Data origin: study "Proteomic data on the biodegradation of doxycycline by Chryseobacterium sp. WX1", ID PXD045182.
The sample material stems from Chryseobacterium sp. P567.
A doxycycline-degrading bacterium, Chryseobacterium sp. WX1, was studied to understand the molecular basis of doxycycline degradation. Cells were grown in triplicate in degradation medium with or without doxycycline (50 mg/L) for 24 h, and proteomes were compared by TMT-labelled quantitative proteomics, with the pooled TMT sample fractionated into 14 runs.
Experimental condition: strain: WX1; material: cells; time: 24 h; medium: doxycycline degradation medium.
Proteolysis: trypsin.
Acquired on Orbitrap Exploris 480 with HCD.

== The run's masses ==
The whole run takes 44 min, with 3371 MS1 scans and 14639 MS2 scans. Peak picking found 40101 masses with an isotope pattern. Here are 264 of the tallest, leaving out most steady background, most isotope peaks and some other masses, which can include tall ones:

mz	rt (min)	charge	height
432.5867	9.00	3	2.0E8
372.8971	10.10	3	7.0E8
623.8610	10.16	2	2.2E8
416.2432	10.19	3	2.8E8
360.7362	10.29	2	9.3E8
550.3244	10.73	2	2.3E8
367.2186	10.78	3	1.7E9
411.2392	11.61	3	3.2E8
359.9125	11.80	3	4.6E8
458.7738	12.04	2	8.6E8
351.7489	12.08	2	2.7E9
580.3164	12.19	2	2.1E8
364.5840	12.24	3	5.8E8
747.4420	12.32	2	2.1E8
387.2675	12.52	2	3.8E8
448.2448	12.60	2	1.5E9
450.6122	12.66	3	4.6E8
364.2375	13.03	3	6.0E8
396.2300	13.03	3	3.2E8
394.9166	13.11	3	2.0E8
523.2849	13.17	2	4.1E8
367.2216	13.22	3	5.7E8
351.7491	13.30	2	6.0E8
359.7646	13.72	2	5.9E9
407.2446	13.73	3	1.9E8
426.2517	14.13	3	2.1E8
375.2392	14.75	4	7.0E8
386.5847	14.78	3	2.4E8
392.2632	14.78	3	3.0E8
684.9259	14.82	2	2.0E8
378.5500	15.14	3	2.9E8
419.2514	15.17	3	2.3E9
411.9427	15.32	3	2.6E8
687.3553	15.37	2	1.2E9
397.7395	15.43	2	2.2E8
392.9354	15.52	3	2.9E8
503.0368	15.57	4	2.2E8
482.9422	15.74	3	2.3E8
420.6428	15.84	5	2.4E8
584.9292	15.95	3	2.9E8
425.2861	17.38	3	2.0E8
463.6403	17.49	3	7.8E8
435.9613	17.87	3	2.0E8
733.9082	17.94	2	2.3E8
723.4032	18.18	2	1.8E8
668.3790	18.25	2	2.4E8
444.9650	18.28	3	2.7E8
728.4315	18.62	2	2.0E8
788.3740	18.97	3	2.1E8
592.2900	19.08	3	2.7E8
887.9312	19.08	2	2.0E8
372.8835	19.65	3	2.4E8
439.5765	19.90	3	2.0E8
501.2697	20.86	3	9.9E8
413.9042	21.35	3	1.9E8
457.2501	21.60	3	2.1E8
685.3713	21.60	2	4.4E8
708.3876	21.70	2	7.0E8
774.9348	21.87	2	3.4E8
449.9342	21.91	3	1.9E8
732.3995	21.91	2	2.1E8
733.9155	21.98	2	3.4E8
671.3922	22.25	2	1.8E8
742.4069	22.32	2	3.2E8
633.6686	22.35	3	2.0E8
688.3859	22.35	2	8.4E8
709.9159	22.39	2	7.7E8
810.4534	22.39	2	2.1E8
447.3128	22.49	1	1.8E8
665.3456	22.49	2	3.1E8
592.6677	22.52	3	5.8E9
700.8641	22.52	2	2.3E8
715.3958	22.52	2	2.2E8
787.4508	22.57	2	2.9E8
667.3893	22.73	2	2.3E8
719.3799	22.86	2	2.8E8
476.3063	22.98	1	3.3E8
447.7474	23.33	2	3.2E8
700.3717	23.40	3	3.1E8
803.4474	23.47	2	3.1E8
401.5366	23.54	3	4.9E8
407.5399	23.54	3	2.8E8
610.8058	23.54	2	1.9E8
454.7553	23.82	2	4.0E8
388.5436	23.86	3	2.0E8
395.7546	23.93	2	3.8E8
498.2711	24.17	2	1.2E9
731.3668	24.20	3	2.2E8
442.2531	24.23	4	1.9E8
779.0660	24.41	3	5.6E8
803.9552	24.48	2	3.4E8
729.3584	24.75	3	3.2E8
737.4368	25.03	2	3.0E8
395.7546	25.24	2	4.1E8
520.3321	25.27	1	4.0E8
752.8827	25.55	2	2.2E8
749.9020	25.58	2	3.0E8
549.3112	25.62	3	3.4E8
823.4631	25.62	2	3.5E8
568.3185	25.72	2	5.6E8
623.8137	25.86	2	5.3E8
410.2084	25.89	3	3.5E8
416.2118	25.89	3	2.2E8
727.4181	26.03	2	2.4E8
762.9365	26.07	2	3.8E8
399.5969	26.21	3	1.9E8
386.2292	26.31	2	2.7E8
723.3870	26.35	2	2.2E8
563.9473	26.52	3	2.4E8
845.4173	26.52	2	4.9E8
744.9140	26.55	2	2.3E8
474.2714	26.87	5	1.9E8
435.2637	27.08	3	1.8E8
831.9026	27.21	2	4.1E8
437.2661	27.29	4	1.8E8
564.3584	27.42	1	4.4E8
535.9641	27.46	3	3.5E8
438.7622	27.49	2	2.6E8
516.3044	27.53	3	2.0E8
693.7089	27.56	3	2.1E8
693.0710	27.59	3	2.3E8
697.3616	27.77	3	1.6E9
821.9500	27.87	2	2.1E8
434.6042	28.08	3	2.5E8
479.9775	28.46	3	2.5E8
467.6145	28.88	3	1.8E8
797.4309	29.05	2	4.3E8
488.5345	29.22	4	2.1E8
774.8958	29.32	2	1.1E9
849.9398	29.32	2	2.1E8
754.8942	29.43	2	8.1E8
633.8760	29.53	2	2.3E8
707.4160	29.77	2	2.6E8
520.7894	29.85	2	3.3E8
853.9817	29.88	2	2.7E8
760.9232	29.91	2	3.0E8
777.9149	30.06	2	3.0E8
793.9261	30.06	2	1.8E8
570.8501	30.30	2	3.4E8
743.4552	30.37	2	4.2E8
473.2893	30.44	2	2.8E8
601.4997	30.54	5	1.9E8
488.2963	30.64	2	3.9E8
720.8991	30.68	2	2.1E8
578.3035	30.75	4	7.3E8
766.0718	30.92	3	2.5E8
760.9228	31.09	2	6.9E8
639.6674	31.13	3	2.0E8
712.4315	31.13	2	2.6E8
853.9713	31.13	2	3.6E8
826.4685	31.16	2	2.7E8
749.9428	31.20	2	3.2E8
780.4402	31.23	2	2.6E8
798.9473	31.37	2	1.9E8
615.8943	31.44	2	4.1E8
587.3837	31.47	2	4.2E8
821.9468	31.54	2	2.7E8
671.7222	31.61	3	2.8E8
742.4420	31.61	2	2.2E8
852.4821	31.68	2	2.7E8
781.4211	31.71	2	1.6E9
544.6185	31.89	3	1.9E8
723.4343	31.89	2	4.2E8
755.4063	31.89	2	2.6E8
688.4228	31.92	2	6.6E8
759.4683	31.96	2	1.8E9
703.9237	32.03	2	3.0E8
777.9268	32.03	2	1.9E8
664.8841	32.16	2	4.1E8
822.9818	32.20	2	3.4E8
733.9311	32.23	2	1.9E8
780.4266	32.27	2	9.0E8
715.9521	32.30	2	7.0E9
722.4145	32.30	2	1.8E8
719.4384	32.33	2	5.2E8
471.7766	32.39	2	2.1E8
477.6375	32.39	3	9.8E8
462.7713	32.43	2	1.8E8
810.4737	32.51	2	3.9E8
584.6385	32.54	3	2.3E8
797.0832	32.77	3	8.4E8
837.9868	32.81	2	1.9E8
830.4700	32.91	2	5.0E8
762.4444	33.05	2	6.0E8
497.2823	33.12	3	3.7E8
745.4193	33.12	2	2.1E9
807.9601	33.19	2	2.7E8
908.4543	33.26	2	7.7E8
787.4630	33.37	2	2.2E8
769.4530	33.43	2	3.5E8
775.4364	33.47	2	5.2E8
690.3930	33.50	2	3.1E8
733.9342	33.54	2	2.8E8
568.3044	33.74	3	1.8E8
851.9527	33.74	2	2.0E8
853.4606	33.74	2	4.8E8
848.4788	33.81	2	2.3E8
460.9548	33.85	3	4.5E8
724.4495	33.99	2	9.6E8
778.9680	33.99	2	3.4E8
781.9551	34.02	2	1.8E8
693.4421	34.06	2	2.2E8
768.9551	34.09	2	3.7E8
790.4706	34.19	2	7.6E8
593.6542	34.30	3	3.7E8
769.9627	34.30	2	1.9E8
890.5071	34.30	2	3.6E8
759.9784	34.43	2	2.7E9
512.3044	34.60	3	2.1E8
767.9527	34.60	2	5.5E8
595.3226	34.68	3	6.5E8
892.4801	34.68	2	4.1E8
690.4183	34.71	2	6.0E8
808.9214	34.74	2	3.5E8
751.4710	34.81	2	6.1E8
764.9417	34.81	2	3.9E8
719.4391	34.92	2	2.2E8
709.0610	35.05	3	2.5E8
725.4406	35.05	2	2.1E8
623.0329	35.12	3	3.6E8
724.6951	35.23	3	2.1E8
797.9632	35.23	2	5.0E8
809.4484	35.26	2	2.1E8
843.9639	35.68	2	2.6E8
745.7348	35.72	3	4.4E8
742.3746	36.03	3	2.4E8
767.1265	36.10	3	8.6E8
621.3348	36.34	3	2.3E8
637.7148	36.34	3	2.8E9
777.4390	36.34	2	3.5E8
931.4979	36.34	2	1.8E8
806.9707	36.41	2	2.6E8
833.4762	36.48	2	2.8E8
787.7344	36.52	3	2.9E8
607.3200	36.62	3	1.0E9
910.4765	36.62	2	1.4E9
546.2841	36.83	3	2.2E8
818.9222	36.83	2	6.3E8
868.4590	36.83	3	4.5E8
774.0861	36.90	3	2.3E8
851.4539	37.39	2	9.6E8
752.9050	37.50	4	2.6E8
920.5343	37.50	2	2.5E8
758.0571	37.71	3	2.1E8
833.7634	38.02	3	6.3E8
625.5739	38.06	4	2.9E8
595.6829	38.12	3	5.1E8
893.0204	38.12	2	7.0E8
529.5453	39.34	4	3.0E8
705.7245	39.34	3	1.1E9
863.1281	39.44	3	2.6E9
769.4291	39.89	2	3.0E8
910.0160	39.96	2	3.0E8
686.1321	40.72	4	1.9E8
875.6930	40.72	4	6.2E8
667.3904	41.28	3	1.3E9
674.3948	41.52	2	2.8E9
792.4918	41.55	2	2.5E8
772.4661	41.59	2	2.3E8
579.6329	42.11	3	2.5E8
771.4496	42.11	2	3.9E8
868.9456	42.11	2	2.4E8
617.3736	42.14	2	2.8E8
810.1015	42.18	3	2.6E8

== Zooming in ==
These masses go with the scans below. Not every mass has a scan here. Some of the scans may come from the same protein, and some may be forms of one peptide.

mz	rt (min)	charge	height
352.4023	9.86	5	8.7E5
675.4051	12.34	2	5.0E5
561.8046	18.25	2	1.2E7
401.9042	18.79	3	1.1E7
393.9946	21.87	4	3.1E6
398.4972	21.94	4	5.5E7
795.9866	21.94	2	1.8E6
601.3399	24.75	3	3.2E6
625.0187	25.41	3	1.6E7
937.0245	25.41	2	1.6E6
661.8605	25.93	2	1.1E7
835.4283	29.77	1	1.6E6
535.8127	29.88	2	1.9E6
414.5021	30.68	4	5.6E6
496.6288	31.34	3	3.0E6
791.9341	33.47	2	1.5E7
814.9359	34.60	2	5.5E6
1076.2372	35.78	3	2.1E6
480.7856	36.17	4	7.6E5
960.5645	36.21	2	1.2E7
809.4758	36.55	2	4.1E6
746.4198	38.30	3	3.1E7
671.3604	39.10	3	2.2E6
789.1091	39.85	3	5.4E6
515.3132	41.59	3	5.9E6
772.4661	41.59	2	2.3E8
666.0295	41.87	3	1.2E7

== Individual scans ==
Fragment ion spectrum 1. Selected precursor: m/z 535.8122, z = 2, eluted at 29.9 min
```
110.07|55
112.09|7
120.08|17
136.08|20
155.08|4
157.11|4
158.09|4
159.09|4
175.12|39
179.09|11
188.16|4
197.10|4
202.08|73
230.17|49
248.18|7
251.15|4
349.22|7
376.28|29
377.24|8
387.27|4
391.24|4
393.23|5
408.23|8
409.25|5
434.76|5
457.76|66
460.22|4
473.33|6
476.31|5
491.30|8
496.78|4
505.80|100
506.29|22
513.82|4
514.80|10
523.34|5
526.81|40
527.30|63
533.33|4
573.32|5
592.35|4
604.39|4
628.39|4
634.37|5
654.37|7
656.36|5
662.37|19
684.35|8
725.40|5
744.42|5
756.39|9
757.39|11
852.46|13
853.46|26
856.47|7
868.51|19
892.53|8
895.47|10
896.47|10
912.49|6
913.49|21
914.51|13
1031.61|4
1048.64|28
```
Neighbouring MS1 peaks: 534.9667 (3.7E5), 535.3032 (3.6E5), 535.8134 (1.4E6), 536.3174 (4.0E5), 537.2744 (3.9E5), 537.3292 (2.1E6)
Match: (tmt)-FVGEIVR + a sodium ion in place of a proton (+21.982 Da) (site open) (40%)
Matched peaks: {"precursor-NH3^2": 527.30, "intact tag": 230.17, "precursor-H2O^2": 526.81, "y1": 175.12, "imm(F)": 120.08, "b1": 377.24, "b4": 684.35, "imm(R-NH3)": 112.09, "a4": 656.36, "b2": 476.31, "b3": 533.33, "y1-NH3": 158.09, "y3": 387.27, "y1-H2O": 157.11}

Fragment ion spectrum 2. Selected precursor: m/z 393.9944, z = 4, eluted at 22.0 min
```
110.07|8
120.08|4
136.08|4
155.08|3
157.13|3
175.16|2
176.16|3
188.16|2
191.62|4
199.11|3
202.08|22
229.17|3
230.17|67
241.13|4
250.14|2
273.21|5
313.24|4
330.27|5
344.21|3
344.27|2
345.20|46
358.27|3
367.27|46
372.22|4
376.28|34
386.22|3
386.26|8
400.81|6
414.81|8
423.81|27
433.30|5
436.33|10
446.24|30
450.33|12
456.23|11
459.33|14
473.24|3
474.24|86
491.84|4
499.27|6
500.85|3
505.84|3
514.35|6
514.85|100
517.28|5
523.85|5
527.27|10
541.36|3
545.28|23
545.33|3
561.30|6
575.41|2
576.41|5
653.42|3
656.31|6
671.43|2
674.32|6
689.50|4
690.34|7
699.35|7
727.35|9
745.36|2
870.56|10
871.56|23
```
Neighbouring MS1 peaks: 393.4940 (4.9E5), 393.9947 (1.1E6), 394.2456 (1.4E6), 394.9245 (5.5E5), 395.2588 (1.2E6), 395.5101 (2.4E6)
Match: no confident match

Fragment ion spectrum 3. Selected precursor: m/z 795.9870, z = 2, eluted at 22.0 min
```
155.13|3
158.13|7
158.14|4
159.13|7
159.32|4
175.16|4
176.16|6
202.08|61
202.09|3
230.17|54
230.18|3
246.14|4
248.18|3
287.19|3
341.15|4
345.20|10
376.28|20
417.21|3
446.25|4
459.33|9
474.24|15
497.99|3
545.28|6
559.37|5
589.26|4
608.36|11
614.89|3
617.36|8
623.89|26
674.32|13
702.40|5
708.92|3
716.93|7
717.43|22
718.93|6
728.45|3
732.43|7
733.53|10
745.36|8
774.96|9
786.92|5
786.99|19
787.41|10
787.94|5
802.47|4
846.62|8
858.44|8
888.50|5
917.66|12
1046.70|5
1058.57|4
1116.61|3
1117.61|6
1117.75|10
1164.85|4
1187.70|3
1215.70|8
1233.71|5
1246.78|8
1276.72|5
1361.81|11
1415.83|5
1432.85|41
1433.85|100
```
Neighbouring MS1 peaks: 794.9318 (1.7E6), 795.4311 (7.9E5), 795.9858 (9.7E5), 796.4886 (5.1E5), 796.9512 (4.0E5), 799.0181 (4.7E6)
Match: (tmt)-DEAEALK(tmt)K(tmt) (99%)
Matched peaks: {"intact tag": 230.17, "y7^2": 623.89, "y1": 376.28, "precursor-H2O^2": 786.99, "b2": 474.24, "b4": 674.32, "y4": 917.66, "b7^2": 608.36, "y2": 733.53, "y6": 1117.75, "b1": 345.20, "y4^2": 459.33, "b6": 858.44, "b7": 1215.70, "b5": 745.36, "y7": 1246.78, "y3": 846.62, "b3": 545.28, "y5": 1046.70, "y6^2": 559.37, "a2": 446.25, "y7-H2O^2": 614.89, "a7": 1187.70}

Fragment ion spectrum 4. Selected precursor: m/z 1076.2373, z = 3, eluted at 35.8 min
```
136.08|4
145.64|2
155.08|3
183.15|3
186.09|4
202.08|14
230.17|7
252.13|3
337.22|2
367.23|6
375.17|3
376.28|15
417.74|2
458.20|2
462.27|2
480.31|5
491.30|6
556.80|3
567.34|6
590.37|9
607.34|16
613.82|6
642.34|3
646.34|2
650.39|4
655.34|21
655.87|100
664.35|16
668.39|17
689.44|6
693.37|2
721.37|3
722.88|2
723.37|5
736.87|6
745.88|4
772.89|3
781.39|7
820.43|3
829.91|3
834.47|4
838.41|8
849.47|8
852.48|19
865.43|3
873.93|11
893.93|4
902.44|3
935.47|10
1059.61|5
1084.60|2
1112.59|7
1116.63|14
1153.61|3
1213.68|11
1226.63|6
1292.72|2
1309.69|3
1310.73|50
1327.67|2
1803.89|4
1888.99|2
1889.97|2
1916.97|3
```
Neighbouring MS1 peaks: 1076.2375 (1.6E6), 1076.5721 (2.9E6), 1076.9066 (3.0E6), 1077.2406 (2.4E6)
Match: (tmt)-HLSTPSPYNTYANAGIPPGPIC(cam)VVDK(tmt) (99%)
Matched peaks: {"y10^2": 655.87, "y10": 1310.73, "b10-H2O^2": 655.34, "b6": 852.48, "b4": 668.39, "b10^2": 664.35, "y9^2": 607.34, "y1": 376.28, "y8": 1116.63, "y9": 1213.68, "b14^2": 873.93, "y3": 590.37, "y5": 849.47, "b13^2": 838.41, "b12^2": 781.39, "b8": 1112.59, "intact tag": 230.17, "y4": 689.44, "b9^2": 613.82, "b3": 567.34, "b9": 1226.63, "b1": 367.23, "b11-H2O^2": 736.87, "y2": 491.30, "b2": 480.31, "y7": 1059.61, "b4-H2O": 650.39, "imm(Y)": 136.08, "b15-NH3^2": 893.93, "b6-H2O": 834.47, "int AN": 186.09, "b11^2": 745.88, "b15": 1803.89, "b8^2": 556.80, "b15^2": 902.44, "b14-NH3^2": 865.43, "int PYN": 375.17, "b12-NH3^2": 772.89, "b16": 1916.97, "int PG": 155.08, "int PPG": 252.13, "b13-NH3^2": 829.91, "y10-H2O": 1292.72, "a8": 1084.60, "b6-H2O^2": 417.74, "b10": 1327.67, "int PPGPI": 462.27}

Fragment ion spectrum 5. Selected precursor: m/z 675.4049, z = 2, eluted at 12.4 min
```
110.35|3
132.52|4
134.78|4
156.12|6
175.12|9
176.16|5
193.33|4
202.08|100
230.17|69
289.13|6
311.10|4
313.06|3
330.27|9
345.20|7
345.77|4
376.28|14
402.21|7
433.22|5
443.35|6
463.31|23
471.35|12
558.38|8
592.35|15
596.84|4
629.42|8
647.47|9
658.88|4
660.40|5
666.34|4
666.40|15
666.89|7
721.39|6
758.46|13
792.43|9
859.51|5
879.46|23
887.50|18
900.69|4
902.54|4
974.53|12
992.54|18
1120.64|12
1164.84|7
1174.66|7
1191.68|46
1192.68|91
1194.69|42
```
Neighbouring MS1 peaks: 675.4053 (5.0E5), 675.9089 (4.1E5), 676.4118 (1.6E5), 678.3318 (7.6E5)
Match: K(tmt)LSAEESK(tmt) (65%); or (tmt)-KLSAEESK(tmt) (30%)
Localization is not certain.
Matched peaks, assuming the first: {"intact tag": 230.17, "y2": 463.31, "y6": 879.46, "y7": 992.54, "b6": 887.50, "precursor-H2O^2": 666.40, "y3": 592.35, "y1": 376.28, "b5": 758.46, "b7": 974.53, "b2": 471.35, "y5": 792.43, "a1": 330.27, "b4": 629.42, "b3": 558.38, "precursor-NH3^2": 666.89, "y4": 721.39, "a2": 443.35, "a6": 859.51}

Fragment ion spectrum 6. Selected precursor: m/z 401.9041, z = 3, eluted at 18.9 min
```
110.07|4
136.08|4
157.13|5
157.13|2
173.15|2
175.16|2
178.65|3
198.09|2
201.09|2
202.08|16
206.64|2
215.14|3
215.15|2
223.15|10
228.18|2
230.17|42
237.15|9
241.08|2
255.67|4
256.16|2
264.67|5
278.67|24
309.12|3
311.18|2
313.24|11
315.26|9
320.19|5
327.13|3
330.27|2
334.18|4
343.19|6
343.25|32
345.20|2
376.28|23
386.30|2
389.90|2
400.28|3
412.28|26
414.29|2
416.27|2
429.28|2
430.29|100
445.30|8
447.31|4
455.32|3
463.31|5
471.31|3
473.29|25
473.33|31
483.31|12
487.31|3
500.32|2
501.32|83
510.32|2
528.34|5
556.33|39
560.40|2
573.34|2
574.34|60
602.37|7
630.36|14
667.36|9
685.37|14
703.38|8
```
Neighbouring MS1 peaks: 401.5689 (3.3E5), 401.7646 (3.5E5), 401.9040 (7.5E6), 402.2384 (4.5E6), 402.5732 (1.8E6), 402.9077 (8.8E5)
Match: (tmt)-LSAEE(-h2o)SK(tmt) (45%); or (tmt)-LSAEES(-h2o)K(tmt) (40%)
Localization is not certain.
Matched peaks, assuming the first: {"b2": 430.29, "b3": 501.32, "y3": 574.34, "intact tag": 230.17, "y3-H2O": 556.33, "b1": 343.25, "a3": 473.33, "b2-H2O": 412.28, "y3-H2O^2": 278.67, "y1": 376.28, "b4": 630.36, "y4-H2O": 685.37, "b3-H2O": 483.31, "y2-H2O^2": 223.15, "a1": 315.26, "y4": 703.38, "y2-H2O": 445.30, "a4": 602.37, "y4-H2O^2": 343.19, "y2": 463.31, "int AE": 201.09, "int EE(-h2o)": 241.08}

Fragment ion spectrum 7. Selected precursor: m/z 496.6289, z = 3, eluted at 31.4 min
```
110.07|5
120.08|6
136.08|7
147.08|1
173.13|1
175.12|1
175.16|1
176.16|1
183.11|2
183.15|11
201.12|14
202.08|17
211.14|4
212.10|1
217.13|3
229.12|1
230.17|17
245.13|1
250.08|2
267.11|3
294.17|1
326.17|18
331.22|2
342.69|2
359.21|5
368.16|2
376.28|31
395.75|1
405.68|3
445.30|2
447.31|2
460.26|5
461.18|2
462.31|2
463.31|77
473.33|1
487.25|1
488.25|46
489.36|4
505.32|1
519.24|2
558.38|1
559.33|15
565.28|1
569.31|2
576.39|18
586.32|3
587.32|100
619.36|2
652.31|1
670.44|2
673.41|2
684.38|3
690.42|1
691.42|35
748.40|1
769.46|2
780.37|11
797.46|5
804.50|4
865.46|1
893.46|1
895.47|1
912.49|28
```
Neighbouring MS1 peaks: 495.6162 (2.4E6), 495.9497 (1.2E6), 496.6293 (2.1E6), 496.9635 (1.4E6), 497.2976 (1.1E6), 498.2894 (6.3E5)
Match: (tmt)-EEVPIDISK(tmt) (99%)
Matched peaks: {"b3": 587.32, "y2": 463.31, "b2": 488.25, "y4": 691.42, "y1": 376.28, "b6": 912.49, "y3": 576.39, "int EVP": 326.17, "intact tag": 230.17, "a3": 559.33, "int IS": 201.12, "int PI-CO": 183.15, "a2": 460.26, "b5": 797.46, "b1": 359.21, "y5": 804.50, "int PI": 211.14, "b4": 684.38, "y4-H2O": 673.41, "y2-H2O": 445.30, "int IS-H2O": 183.11, "b3-H2O": 569.31, "a1": 331.22, "a5": 769.46, "int IS-CO": 173.13, "int EV": 229.12, "y3-H2O": 558.38}

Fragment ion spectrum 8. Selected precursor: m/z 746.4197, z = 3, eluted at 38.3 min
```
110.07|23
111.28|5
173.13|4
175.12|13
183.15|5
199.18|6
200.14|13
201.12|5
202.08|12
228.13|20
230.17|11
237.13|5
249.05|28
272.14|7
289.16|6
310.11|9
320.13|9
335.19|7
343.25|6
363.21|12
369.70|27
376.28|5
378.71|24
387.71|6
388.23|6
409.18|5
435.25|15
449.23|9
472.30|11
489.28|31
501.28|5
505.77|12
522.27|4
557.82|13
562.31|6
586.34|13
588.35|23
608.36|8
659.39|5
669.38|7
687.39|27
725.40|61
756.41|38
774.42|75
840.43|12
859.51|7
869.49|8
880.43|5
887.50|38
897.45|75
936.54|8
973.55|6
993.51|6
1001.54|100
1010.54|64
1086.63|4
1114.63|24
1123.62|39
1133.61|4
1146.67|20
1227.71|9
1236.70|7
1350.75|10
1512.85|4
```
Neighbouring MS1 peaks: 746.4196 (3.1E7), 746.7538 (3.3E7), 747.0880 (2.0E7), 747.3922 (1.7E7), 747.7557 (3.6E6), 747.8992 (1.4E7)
Match: (tmt)-LENTSINILLGDHVTVNR (99%)
Matched peaks: {"b7": 1001.54, "b5": 774.42, "y8": 897.45, "y9": 1010.54, "y6": 725.40, "y10": 1123.62, "b5-H2O": 756.41, "b6": 887.50, "y4": 489.28, "b4": 687.39, "b8": 1114.63, "y5": 588.35, "imm(H)": 110.07, "int IN": 228.13, "y1": 175.12, "b3": 586.34, "int IN-CO": 200.14, "y9^2": 505.77, "y6^2": 363.21, "y7": 840.43, "b2": 472.30, "intact tag": 230.17, "y12": 1350.75, "int GDH": 310.11, "y8^2": 449.23, "b9": 1227.71, "b6-H2O": 869.49, "b4-H2O": 669.38, "a6": 859.51, "y11": 1236.70, "y2-NH3": 272.14, "a7": 973.55, "y10^2": 562.31, "b1": 343.25, "y9-NH3": 993.51, "y3": 388.23, "y2": 289.16, "int HV": 237.13, "int SI": 201.12, "y8-NH3": 880.43, "int GDHV": 409.18, "a4": 659.39, "int SI-CO": 173.13, "b12": 1512.85, "a8": 1086.63}

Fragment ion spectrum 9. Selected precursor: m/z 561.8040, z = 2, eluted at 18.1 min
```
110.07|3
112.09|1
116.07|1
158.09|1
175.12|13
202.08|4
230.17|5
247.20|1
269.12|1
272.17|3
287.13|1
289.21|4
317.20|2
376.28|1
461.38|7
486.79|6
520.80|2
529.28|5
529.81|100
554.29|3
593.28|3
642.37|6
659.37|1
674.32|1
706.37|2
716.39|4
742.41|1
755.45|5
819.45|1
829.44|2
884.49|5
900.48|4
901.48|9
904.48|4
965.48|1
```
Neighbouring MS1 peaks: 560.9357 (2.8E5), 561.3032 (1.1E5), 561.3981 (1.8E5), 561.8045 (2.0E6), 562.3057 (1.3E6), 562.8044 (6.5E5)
Match: (tmt)-SM(ox)EILER (90%)
Matched peaks: {"precursor-CH4SO^2": 529.81, "y1": 175.12, "b4-CH4SO": 642.37, "b3-CH4SO": 529.28, "intact tag": 230.17, "b6-CH4SO": 884.49, "b5-CH4SO": 755.45, "a1": 289.21, "b3": 593.28, "b4": 706.37, "b1": 317.20, "y2-NH3": 287.13, "b5": 819.45, "y1-NH3": 158.09, "imm(R-NH3)": 112.09, "y6-CH4SO": 742.41, "y5": 659.37}

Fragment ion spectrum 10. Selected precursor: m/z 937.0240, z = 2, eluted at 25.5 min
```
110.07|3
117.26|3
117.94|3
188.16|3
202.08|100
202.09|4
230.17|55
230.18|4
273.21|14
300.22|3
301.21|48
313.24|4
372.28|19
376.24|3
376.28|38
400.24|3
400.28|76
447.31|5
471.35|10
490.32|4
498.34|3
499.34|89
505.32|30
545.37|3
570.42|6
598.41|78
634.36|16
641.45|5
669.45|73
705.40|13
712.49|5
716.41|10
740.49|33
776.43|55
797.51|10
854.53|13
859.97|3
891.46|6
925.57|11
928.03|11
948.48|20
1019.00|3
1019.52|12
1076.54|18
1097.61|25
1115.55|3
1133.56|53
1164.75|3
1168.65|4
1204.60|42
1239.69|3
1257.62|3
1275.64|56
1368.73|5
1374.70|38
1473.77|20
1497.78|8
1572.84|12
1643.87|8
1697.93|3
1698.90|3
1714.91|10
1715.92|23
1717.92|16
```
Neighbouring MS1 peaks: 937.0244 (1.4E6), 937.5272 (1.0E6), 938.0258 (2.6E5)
Match: (tmt)-AVVVAAGGAGDAAEEK(tmt) (99%)
Matched peaks: {"b3": 499.34, "b4": 598.41, "b2": 400.28, "b5": 669.45, "y12": 1275.64, "intact tag": 230.17, "y5": 776.43, "y10": 1133.56, "b1": 301.21, "y11": 1204.60, "y1": 376.28, "y13": 1374.70, "b6": 740.49, "y2": 505.32, "b11": 1097.61, "y7": 948.48, "y14": 1473.77, "a2": 372.28, "y9": 1076.54, "y3": 634.36, "a1": 273.21, "y4": 705.40, "b8": 854.53, "y15": 1572.84, "y8": 1019.52, "b9": 925.57, "a3": 471.35, "b7": 797.51, "b15": 1497.78, "a4": 570.42, "y6": 891.46, "a6": 712.49, "a5": 641.45, "b14": 1368.73, "b12": 1168.65, "b13": 1239.69, "y10-H2O": 1115.55, "y12-H2O": 1257.62}

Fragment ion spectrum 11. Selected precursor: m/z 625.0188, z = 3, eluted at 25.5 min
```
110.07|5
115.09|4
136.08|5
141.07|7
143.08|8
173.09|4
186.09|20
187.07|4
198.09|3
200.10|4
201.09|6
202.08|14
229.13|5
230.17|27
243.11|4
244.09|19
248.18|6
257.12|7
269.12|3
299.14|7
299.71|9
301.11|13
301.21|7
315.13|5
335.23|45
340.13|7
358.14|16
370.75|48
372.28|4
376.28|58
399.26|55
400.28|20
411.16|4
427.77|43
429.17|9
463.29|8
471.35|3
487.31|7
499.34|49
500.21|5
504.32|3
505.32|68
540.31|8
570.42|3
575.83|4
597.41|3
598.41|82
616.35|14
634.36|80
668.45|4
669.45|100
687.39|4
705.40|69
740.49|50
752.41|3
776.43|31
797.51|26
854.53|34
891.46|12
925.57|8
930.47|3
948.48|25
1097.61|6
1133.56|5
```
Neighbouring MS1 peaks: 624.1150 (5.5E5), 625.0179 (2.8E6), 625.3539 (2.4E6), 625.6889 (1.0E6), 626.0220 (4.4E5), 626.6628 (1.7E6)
The same neutral mass as scan 10, at another charge and at about the same time. Recurring here: that scan's y1, y2, y3, y4, y5, y6, y7 and y10.
Match: (tmt)-AVVVAAGGAGDAAEEK(tmt) (99%)
Matched peaks: {"b5": 669.45, "b4": 598.41, "y3": 634.36, "y4": 705.40, "y2": 505.32, "y1": 376.28, "b6": 740.49, "b3": 499.34, "b8": 854.53, "y5": 776.43, "intact tag": 230.17, "b7": 797.51, "y7": 948.48, "int AGG": 186.09, "b2": 400.28, "int AGD": 244.09, "y3-H2O": 616.35, "int GAGD": 301.11, "y6": 891.46, "b9": 925.57, "int AA": 143.08, "b1": 301.21, "int AAGG": 257.12, "y2-H2O": 487.31, "b11": 1097.61, "int AE": 201.09, "int AGDA": 315.13, "y10": 1133.56, "int DA": 187.07, "int AAG": 200.10, "int AA-CO": 115.09, "int AE-CO": 173.09, "int GGAG": 243.11, "a2": 372.28, "y4-H2O": 687.39, "a3": 471.35, "a4": 570.42, "y7-H2O": 930.47}

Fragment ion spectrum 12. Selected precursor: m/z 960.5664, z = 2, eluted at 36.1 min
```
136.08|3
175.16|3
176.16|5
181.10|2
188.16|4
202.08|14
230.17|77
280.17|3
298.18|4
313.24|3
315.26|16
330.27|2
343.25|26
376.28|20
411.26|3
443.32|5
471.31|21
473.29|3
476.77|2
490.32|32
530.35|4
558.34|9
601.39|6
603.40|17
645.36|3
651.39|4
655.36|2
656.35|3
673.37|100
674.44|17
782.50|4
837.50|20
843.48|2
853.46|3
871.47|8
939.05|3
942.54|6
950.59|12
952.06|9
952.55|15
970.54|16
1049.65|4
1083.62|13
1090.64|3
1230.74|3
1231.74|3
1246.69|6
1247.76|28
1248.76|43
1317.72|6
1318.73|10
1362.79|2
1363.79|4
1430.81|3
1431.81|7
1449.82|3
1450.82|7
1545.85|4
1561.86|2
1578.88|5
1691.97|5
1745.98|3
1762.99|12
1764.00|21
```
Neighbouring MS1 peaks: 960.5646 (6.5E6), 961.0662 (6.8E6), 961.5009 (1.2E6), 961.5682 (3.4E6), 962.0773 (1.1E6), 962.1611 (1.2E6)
Match: (tmt)-LQSDPTVIYAINK(tmt) (99%)
Matched peaks: {"b4": 673.37, "intact tag": 230.17, "y2": 490.32, "y9": 1247.76, "b1": 343.25, "b2": 471.31, "y1": 376.28, "y5": 837.50, "y4": 674.44, "y3": 603.40, "b7": 970.54, "a1": 315.26, "b8": 1083.62, "y6": 950.59, "b10 M+1": 1318.73, "precursor-NH3^2": 952.06, "b3": 558.34, "b6": 871.47, "y11-H2O": 1431.81, "a7": 942.54, "b10": 1317.72, "b9": 1246.69, "a2": 443.32, "int PTV": 298.18, "a3": 530.35, "y7": 1049.65, "int PTVIYA": 645.36, "int PTVI": 411.26, "imm(Y)": 136.08, "b6-H2O": 853.46, "y11": 1449.82, "y2-NH3": 473.29, "b11": 1430.81, "int PTV-H2O": 280.17, "b4-NH3": 656.35, "y10": 1362.79, "b4-H2O": 655.36, "a6": 843.48}

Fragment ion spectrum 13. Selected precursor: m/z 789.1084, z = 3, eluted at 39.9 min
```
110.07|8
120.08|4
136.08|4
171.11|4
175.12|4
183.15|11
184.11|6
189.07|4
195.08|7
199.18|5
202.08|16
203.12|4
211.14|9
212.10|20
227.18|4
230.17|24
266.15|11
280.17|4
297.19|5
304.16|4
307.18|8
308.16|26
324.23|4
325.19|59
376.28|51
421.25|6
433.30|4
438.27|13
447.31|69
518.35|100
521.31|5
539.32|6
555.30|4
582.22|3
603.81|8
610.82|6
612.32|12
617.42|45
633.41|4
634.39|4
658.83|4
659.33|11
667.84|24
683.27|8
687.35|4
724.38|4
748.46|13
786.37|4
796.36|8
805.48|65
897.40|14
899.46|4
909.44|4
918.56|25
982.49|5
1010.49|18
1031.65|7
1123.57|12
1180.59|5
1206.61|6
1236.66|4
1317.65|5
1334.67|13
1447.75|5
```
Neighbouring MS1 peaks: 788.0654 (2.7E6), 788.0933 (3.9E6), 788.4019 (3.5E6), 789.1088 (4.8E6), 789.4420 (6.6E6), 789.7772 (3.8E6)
Match: NPIITLTSHDNQLLGMVAAK(tmt) (99%)
Matched peaks: {"y3": 518.35, "y2": 447.31, "y6": 805.48, "b3": 325.19, "y1": 376.28, "y4": 617.42, "b3-NH3": 308.16, "y7": 918.56, "b12^2": 667.84, "intact tag": 230.17, "b2": 212.10, "y5": 748.46, "b12": 1334.67, "b4": 438.27, "int PI-CO": 183.15, "b12-NH3^2": 659.33, "int PI": 211.14, "b3-H2O": 307.18, "imm(H)": 110.07, "b11^2": 603.81, "y8": 1031.65, "b2-NH3": 195.08, "a2": 184.11, "b11": 1206.61, "b5": 539.32, "b4-NH3": 421.25, "int II-CO": 199.18, "b13": 1447.75, "b5-H2O": 521.31, "b12-NH3": 1317.65, "a3": 297.19, "int GM": 189.07, "b12-H2O^2": 658.83, "b13^2": 724.38, "b6-H2O": 634.39, "int LG": 171.11, "int II": 227.18, "int PII": 324.23}

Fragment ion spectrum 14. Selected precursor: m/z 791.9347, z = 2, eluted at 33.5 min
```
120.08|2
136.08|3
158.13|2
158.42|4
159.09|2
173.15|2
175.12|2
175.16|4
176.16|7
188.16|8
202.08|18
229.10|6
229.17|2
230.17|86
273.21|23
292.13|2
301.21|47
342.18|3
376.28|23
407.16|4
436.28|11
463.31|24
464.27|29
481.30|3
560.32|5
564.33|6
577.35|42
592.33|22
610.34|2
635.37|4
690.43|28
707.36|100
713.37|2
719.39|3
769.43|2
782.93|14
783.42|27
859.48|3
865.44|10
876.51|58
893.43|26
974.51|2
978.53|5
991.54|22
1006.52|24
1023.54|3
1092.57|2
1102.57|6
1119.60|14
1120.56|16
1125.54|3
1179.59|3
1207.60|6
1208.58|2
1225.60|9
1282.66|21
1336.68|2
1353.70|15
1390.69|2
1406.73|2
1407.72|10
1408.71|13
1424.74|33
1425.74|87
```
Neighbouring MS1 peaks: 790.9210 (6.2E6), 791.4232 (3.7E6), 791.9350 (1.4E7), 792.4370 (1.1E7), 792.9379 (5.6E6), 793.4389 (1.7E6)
Match: (tmt)-AYQDWLNSK(tmt) (99%)
Matched peaks: {"b4": 707.36, "intact tag": 230.17, "y5": 876.51, "b1": 301.21, "y3": 577.35, "b2": 464.27, "y4": 690.43, "precursor-NH3^2": 783.42, "b5": 893.43, "b6": 1006.52, "y2": 463.31, "a1": 273.21, "y1": 376.28, "y6": 991.54, "b3": 592.33, "y8": 1282.66, "b7": 1120.56, "y7": 1119.60, "precursor-H2O^2": 782.93, "a2": 436.28, "a5": 865.44, "a3": 564.33, "b8": 1207.60, "a6": 978.53, "y3-NH3": 560.32, "int YQD": 407.16, "imm(Y)": 136.08, "a8": 1179.59, "y5-NH3": 859.48, "a7": 1092.57, "y6-NH3": 974.51, "imm(W)": 159.09, "int YQ": 292.13}

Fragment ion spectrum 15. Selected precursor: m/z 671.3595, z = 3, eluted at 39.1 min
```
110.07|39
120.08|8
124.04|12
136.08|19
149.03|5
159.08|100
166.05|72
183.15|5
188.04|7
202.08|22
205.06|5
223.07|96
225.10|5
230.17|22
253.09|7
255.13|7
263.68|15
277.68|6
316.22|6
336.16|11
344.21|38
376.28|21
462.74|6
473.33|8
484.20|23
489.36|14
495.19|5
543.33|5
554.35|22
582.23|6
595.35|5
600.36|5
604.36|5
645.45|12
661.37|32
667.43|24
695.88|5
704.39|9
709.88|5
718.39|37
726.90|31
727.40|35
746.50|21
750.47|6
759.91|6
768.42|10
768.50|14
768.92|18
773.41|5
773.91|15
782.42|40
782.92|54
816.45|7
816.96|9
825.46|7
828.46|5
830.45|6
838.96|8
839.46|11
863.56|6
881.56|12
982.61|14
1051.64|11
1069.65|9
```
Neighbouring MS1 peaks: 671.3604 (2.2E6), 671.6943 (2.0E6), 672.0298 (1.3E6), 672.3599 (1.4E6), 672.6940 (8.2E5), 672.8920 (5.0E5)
Match: (tmt)-NPIITLTSHDNQLLGM(ox) (99%)
Matched peaks: {"y2-CH4SO": 159.08, "y2": 223.07, "y1": 166.05, "b12^2 M+1": 782.92, "b12^2": 782.42, "imm(H)": 110.07, "b1": 344.21, "b11^2": 718.39, "b10^2": 661.37, "b4": 667.43, "intact tag": 230.17, "b3": 554.35, "b12-NH3^2": 773.91, "b7": 982.61, "b6": 881.56, "b8-H2O": 1051.64, "y3": 336.16, "b13^2 M+1": 839.46, "b8": 1069.65, "b13^2": 838.96, "int HD": 253.09, "b5-H2O": 750.47, "b6-H2O": 863.56, "a1": 316.22, "b13-NH3^2": 830.45, "b11-NH3^2": 709.88, "y2-H2O": 205.06, "int HDNQ": 495.19, "int SH": 225.10, "b12-H2O^2": 773.41}

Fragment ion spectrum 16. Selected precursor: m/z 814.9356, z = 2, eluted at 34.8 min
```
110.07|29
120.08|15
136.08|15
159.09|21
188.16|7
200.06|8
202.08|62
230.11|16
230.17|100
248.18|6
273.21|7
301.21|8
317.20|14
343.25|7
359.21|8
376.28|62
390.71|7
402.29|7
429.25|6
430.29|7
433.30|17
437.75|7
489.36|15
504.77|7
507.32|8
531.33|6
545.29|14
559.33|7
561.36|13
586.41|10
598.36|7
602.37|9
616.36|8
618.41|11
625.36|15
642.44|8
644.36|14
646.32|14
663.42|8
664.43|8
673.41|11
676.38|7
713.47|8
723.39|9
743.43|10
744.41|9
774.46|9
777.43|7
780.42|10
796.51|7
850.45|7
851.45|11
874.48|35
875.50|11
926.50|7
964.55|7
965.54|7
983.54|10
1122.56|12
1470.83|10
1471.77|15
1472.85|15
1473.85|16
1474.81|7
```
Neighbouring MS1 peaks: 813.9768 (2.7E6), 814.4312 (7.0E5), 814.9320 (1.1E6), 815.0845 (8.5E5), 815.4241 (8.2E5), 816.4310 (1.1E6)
Match: (tmt)-ATEDFISEMK(tmt) (65%)
Matched peaks: {"intact tag": 230.17, "y1": 376.28, "imm(F)": 120.08, "b4": 646.32, "b8": 1122.56, "y6": 983.54, "y4": 723.39, "y2": 507.32, "b1": 301.21, "a1": 273.21, "y6-H2O": 965.54}

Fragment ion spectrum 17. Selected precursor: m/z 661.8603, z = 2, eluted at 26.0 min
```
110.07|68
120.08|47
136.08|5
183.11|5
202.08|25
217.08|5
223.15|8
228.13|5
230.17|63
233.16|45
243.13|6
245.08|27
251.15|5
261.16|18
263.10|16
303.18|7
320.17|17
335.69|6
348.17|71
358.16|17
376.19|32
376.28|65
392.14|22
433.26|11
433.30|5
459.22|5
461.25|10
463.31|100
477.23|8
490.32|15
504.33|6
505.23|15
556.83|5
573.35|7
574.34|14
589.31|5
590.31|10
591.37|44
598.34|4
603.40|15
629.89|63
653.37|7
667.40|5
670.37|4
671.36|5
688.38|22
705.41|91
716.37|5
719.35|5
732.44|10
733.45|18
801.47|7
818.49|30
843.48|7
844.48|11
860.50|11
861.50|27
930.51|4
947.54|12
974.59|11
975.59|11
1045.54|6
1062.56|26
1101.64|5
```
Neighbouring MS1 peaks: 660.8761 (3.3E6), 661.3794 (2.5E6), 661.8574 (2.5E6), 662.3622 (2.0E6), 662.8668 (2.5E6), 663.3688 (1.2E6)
Match: LFDELNQSK(tmt) (99%)
Matched peaks: {"y2": 463.31, "y4": 705.41, "y1": 376.28, "intact tag": 230.17, "imm(F)": 120.08, "a2": 233.16, "y3": 591.37, "b3": 376.19, "y5": 818.49, "int DE": 245.08, "y7": 1062.56, "y4-NH3": 688.38, "int FDE": 392.14, "b2": 261.16, "int DEL": 358.16, "int FD": 263.10, "b4": 505.23, "y3-NH3": 574.34, "y6": 947.54, "a4": 477.23, "y5-NH3": 801.47, "y3-H2O": 573.35, "y7-NH3": 1045.54, "int EL": 243.13, "int LN": 228.13, "int DE-CO": 217.08, "y6-NH3": 930.51}

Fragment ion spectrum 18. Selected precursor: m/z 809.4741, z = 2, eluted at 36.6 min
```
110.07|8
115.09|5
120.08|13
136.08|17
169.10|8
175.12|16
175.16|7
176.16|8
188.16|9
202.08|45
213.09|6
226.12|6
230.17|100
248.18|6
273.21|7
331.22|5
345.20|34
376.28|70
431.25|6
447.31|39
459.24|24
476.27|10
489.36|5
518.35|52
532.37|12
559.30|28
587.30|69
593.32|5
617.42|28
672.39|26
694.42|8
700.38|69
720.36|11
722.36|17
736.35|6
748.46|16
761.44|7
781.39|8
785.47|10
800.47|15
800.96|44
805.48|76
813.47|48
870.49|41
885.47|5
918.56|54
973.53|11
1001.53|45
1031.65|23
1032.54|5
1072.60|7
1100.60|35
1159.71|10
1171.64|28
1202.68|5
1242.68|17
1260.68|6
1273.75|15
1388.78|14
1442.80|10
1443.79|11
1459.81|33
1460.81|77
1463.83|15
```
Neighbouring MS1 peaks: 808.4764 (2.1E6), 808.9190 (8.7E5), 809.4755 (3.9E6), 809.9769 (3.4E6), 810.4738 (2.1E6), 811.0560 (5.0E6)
Compared with scan 13, the neutral mass is about 747.37 Da lighter. Recurring here: that scan's y1, y2, y3, y4, y5, y6, y7 and y8. Moved by the same mass: scan 13's b11 to 459.24 (b2 here), b12 to 587.30 (b3 here), b13 to 700.38 (b4 here).
Match: (tmt)-DNQLLGMVAAK(tmt) (99%)
Matched peaks: {"intact tag": 230.17, "y6": 805.48, "y1": 376.28, "b3": 587.30, "b4": 700.38, "y7": 918.56, "y3": 518.35, "b5": 813.47, "b7": 1001.53, "precursor-NH3^2": 800.96, "b6": 870.49, "y2": 447.31, "b8": 1100.60, "b1": 345.20, "b9": 1171.64, "y4": 617.42, "a3": 559.30, "a4": 672.39, "b2": 459.24, "y8": 1031.65, "b10": 1242.68, "y5": 748.46, "y10": 1273.75, "precursor-H2O^2": 800.47, "a7": 973.53, "y9": 1159.71, "a5": 785.47, "a8": 1072.60, "a2": 431.25}

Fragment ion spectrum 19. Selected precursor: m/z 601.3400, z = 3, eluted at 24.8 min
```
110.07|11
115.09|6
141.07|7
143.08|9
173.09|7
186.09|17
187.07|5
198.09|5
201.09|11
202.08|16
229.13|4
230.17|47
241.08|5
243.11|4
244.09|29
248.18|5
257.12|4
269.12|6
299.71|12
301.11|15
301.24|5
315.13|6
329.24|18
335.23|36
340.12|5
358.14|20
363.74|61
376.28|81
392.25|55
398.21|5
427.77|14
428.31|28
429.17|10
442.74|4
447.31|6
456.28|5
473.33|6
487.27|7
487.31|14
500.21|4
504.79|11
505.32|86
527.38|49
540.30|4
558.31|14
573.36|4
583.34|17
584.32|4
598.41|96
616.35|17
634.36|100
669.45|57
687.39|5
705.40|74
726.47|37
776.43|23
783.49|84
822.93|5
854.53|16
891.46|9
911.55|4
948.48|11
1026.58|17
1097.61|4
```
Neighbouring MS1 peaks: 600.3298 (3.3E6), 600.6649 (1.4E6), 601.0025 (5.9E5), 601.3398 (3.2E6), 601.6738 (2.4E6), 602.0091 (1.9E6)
Against scan 10, the neutral mass is about 71.04 Da lighter. Shared peaks include scan 10's y1, y2, y3, y4, y5, y6 and y7. Shifted by that mass: scan 10's b2 to 329.24 (b1 here), b3 to 428.31 (b2 here), b4 to 527.38 (b3 here), b5 to 598.41 (b4 here), b6 to 669.45 (b5 here).
Match: (tmt)-VVVAAGGAGDAAEEK(tmt) (99%)
Matched peaks: {"y3": 634.36, "b4": 598.41, "y2": 505.32, "b7": 783.49, "y1": 376.28, "y4": 705.40, "b5": 669.45, "b3": 527.38, "intact tag": 230.17, "b6": 726.47, "int AGD": 244.09, "b2": 428.31, "y5": 776.43, "b1": 329.24, "int AGG": 186.09, "b10": 1026.58, "y3-H2O": 616.35, "b8": 854.53, "int GAGD": 301.11, "y2-H2O": 487.31, "int AE": 201.09, "y7": 948.48, "y6": 891.46, "int AA": 143.08, "int AE-CO": 173.09, "int AA-CO": 115.09, "int AGDA": 315.13, "a1": 301.24, "int DA": 187.07, "y4-H2O": 687.39, "b9": 911.55, "int GGAG": 243.11, "b11": 1097.61, "int AAGG": 257.12}

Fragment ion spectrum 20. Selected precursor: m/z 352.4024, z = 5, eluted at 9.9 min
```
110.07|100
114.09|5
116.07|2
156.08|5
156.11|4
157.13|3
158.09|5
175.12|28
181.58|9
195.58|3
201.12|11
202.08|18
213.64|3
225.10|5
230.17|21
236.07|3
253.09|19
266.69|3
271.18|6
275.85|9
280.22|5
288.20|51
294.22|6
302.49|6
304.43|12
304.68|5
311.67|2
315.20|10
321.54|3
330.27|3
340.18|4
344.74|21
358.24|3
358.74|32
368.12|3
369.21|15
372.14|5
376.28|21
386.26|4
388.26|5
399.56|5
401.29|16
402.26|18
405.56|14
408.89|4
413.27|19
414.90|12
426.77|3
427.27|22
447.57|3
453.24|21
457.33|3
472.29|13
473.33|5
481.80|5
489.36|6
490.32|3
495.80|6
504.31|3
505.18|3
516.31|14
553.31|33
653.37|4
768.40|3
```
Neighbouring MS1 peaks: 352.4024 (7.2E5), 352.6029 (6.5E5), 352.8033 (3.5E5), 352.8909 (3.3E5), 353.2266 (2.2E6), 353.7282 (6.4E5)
Match: (tmt)-K(tmt)EHHDHDIIR (99%)
Matched peaks: {"imm(H)": 110.07, "y2": 288.20, "b5^2": 553.31, "b2^2": 358.74, "y1": 175.12, "b3^2": 427.27, "intact tag": 230.17, "y7^2": 453.24, "int HD": 253.09, "y3": 401.29, "b5^3": 369.21, "y4": 516.31, "b6^3": 414.90, "y7^3": 302.49, "b1^2": 294.22, "y2-NH3": 271.18, "b4^2": 495.80, "y1-NH3": 158.09, "int HD-CO": 225.10, "y5": 653.37, "int HDHD": 505.18, "int DHD": 368.12, "y6": 768.40}

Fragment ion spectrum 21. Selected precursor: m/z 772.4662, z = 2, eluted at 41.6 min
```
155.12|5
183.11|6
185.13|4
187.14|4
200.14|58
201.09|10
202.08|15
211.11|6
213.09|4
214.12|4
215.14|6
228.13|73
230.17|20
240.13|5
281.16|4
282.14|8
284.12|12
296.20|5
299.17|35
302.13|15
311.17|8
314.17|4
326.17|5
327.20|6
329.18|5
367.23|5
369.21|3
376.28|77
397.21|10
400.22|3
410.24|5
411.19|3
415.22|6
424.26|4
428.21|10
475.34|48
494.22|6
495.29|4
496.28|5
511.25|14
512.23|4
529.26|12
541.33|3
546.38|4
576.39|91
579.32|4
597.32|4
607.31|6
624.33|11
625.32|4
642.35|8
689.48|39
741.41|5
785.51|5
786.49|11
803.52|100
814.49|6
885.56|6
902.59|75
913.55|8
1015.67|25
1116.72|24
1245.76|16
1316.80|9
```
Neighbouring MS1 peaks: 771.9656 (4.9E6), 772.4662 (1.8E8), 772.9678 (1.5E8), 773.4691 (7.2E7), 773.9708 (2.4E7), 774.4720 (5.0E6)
Match: NLAETLVNLTVK(tmt) (99%)
Matched peaks: {"y5": 803.52, "y3": 576.39, "y1": 376.28, "y6": 902.59, "b2": 228.13, "a2": 200.14, "y2": 475.34, "y4": 689.48, "b3": 299.17, "y7": 1015.67, "y8": 1116.72, "intact tag": 230.17, "y9": 1245.76, "int AET": 302.13, "b5-H2O": 511.25, "int AET-H2O": 284.12, "b5": 529.26, "b6-H2O": 624.33, "y5-NH3": 786.49, "b4": 428.21, "int AE": 201.09, "y10": 1316.80, "int NLT-H2O": 311.17, "b6": 642.35, "b3-NH3": 282.14, "y6-NH3": 885.56, "b2-NH3": 211.11, "int LVN": 327.20, "int LAET": 415.22, "int TL": 215.14, "int NLT": 329.18, "y5-H2O": 785.51, "b7": 741.41, "b5-NH3": 512.23, "int VN": 214.12, "int TL-CO": 187.14, "b6-NH3": 625.32, "int LAE": 314.17, "int LA": 185.13, "b3-H2O": 281.16, "a4": 400.22, "b4-NH3": 411.19}

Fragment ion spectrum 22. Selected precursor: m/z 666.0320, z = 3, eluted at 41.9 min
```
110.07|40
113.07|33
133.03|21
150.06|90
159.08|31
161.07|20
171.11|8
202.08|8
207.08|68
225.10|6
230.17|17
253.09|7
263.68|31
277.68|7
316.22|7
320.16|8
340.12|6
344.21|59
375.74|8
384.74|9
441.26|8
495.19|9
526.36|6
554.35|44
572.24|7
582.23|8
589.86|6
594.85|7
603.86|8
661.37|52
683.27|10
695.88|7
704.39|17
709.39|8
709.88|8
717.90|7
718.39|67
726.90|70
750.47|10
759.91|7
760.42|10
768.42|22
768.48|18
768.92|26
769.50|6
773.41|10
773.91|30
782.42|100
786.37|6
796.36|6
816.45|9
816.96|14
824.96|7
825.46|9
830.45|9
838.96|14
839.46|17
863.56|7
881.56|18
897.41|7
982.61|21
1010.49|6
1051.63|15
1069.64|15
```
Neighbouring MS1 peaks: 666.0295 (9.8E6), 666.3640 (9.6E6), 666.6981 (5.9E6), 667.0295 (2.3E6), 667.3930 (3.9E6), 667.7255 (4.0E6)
Against scan 15, the neutral mass is about 15.98 Da lighter. The peaks in common include that scan's b3, b6, b7, b8, b10^2, b11^2, b12^2 and b13^2.
Match: (tmt)-NPIITLTSHDNQLLGM (99%)
Matched peaks: {"b12^2": 782.42, "y1": 150.06, "y2": 207.08, "b11^2": 718.39, "b1": 344.21, "b10^2": 661.37, "b3": 554.35, "imm(H)": 110.07, "b12-NH3^2": 773.91, "b7": 982.61, "b5": 768.48, "b6": 881.56, "b13^2 M+1": 839.46, "intact tag": 230.17, "b8-H2O": 1051.63, "b8": 1069.64, "b13^2": 838.96, "b12-H2O^2": 773.41, "b5-H2O": 750.47, "int HDNQ": 495.19, "b13-NH3^2": 830.45, "b11-NH3^2": 709.88, "b9^2": 603.86, "b2": 441.26, "b11-H2O^2": 709.39, "int LG": 171.11, "y3": 320.16, "b9-H2O^2": 594.85, "b6-H2O": 863.56, "int HD": 253.09, "a1": 316.22, "a3": 526.36, "int SHD": 340.12, "int SH": 225.10}

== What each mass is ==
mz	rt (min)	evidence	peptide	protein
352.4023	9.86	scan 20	(tmt)-K(tmt)EHHDHDIIR	Enoyl-CoA hydratase (A0A411DSP0)
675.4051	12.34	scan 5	K(tmt)LSAEESK(tmt) (site uncertain)	Enoyl-CoA hydratase (A0A411DSP0)
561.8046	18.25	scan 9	(tmt)-SM(ox)EILER	Enoyl-CoA hydratase (A0A411DSP0)
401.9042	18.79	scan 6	(tmt)-LSAEE(-h2o)SK(tmt) (site uncertain)	Enoyl-CoA hydratase (A0A411DSP0)
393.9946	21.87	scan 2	no label	-
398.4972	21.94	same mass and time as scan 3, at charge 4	(tmt)-DEAEALK(tmt)K(tmt)	rplL
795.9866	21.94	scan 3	(tmt)-DEAEALK(tmt)K(tmt)	rplL
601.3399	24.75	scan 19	(tmt)-VVVAAGGAGDAAEEK(tmt)	rplL
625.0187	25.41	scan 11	(tmt)-AVVVAAGGAGDAAEEK(tmt)	rplL
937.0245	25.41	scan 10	(tmt)-AVVVAAGGAGDAAEEK(tmt)	rplL
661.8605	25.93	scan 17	LFDELNQSK(tmt)	Pyridoxal phosphate homeostasis protein (A0A411DT85)
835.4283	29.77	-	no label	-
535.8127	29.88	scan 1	(tmt)-FVGEIVR plus a sodium ion in place of a proton (+21.982 Da), site not determined (only a guess)	rplF, if the peptide is right
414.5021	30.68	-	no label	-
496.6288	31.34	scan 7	(tmt)-EEVPIDISK(tmt)	rseP
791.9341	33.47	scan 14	(tmt)-AYQDWLNSK(tmt)	mltG
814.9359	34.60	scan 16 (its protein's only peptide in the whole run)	(tmt)-ATEDFISEMK(tmt) (uncertain)	Tetratricopeptide repeat protein (A0A411DSR6), if the peptide is right (rests on one peptide)
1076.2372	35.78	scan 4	(tmt)-HLSTPSPYNTYANAGIPPGPIC(cam)VVDK(tmt)	mltG
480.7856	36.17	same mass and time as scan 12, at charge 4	(tmt)-LQSDPTVIYAINK(tmt)	mltG
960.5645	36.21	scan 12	(tmt)-LQSDPTVIYAINK(tmt)	mltG
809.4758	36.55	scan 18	(tmt)-DNQLLGMVAAK(tmt)	rplF
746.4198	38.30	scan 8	(tmt)-LENTSINILLGDHVTVNR	rseP
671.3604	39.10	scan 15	(tmt)-NPIITLTSHDNQLLGM(ox)	rplF
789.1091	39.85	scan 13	NPIITLTSHDNQLLGMVAAK(tmt)	rplF
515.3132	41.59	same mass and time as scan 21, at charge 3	NLAETLVNLTVK(tmt)	rplL
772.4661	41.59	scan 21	NLAETLVNLTVK(tmt)	rplL
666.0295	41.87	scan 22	(tmt)-NPIITLTSHDNQLLGM	rplF

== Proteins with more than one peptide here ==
- Scans 3, 10, 11, 19 and 21: 4 peptides of Large ribosomal subunit protein bL12 (rplL, A0A411DIF4, Chryseobacterium indologenes). These scans cover residues 6-17, 38-53 and 103-110 of its 122 residues.
- Scans 4, 12 and 14: 3 peptides of Endolytic murein transglycosylase (mltG, A0A411DM23, Chryseobacterium indologenes). These scans cover residues 236-248, 263-288 and 330-338 of its 341 residues.
- Scans 5, 6, 9 and 20: 4 peptides of Enoyl-CoA hydratase (EU348_20050, A0A411DSP0, Chryseobacterium indologenes). These scans cover residues 76-85, 173-180 and 198-204 of its 266 residues.
- Scans 7 and 8: 2 peptides of Zinc metalloprotease (rseP, A0A411DPE6, Chryseobacterium indologenes). These scans cover residues 81-89 and 215-232 of its 496 residues.
- Scans 13, 15, 18 and 22: 3 peptides of Large ribosomal subunit protein uL6 (rplF, A0A1Z3W7M0, Chryseobacterium indologenes). These scans cover residues 132-151 of its 181 residues. Scan 1 may belong here too.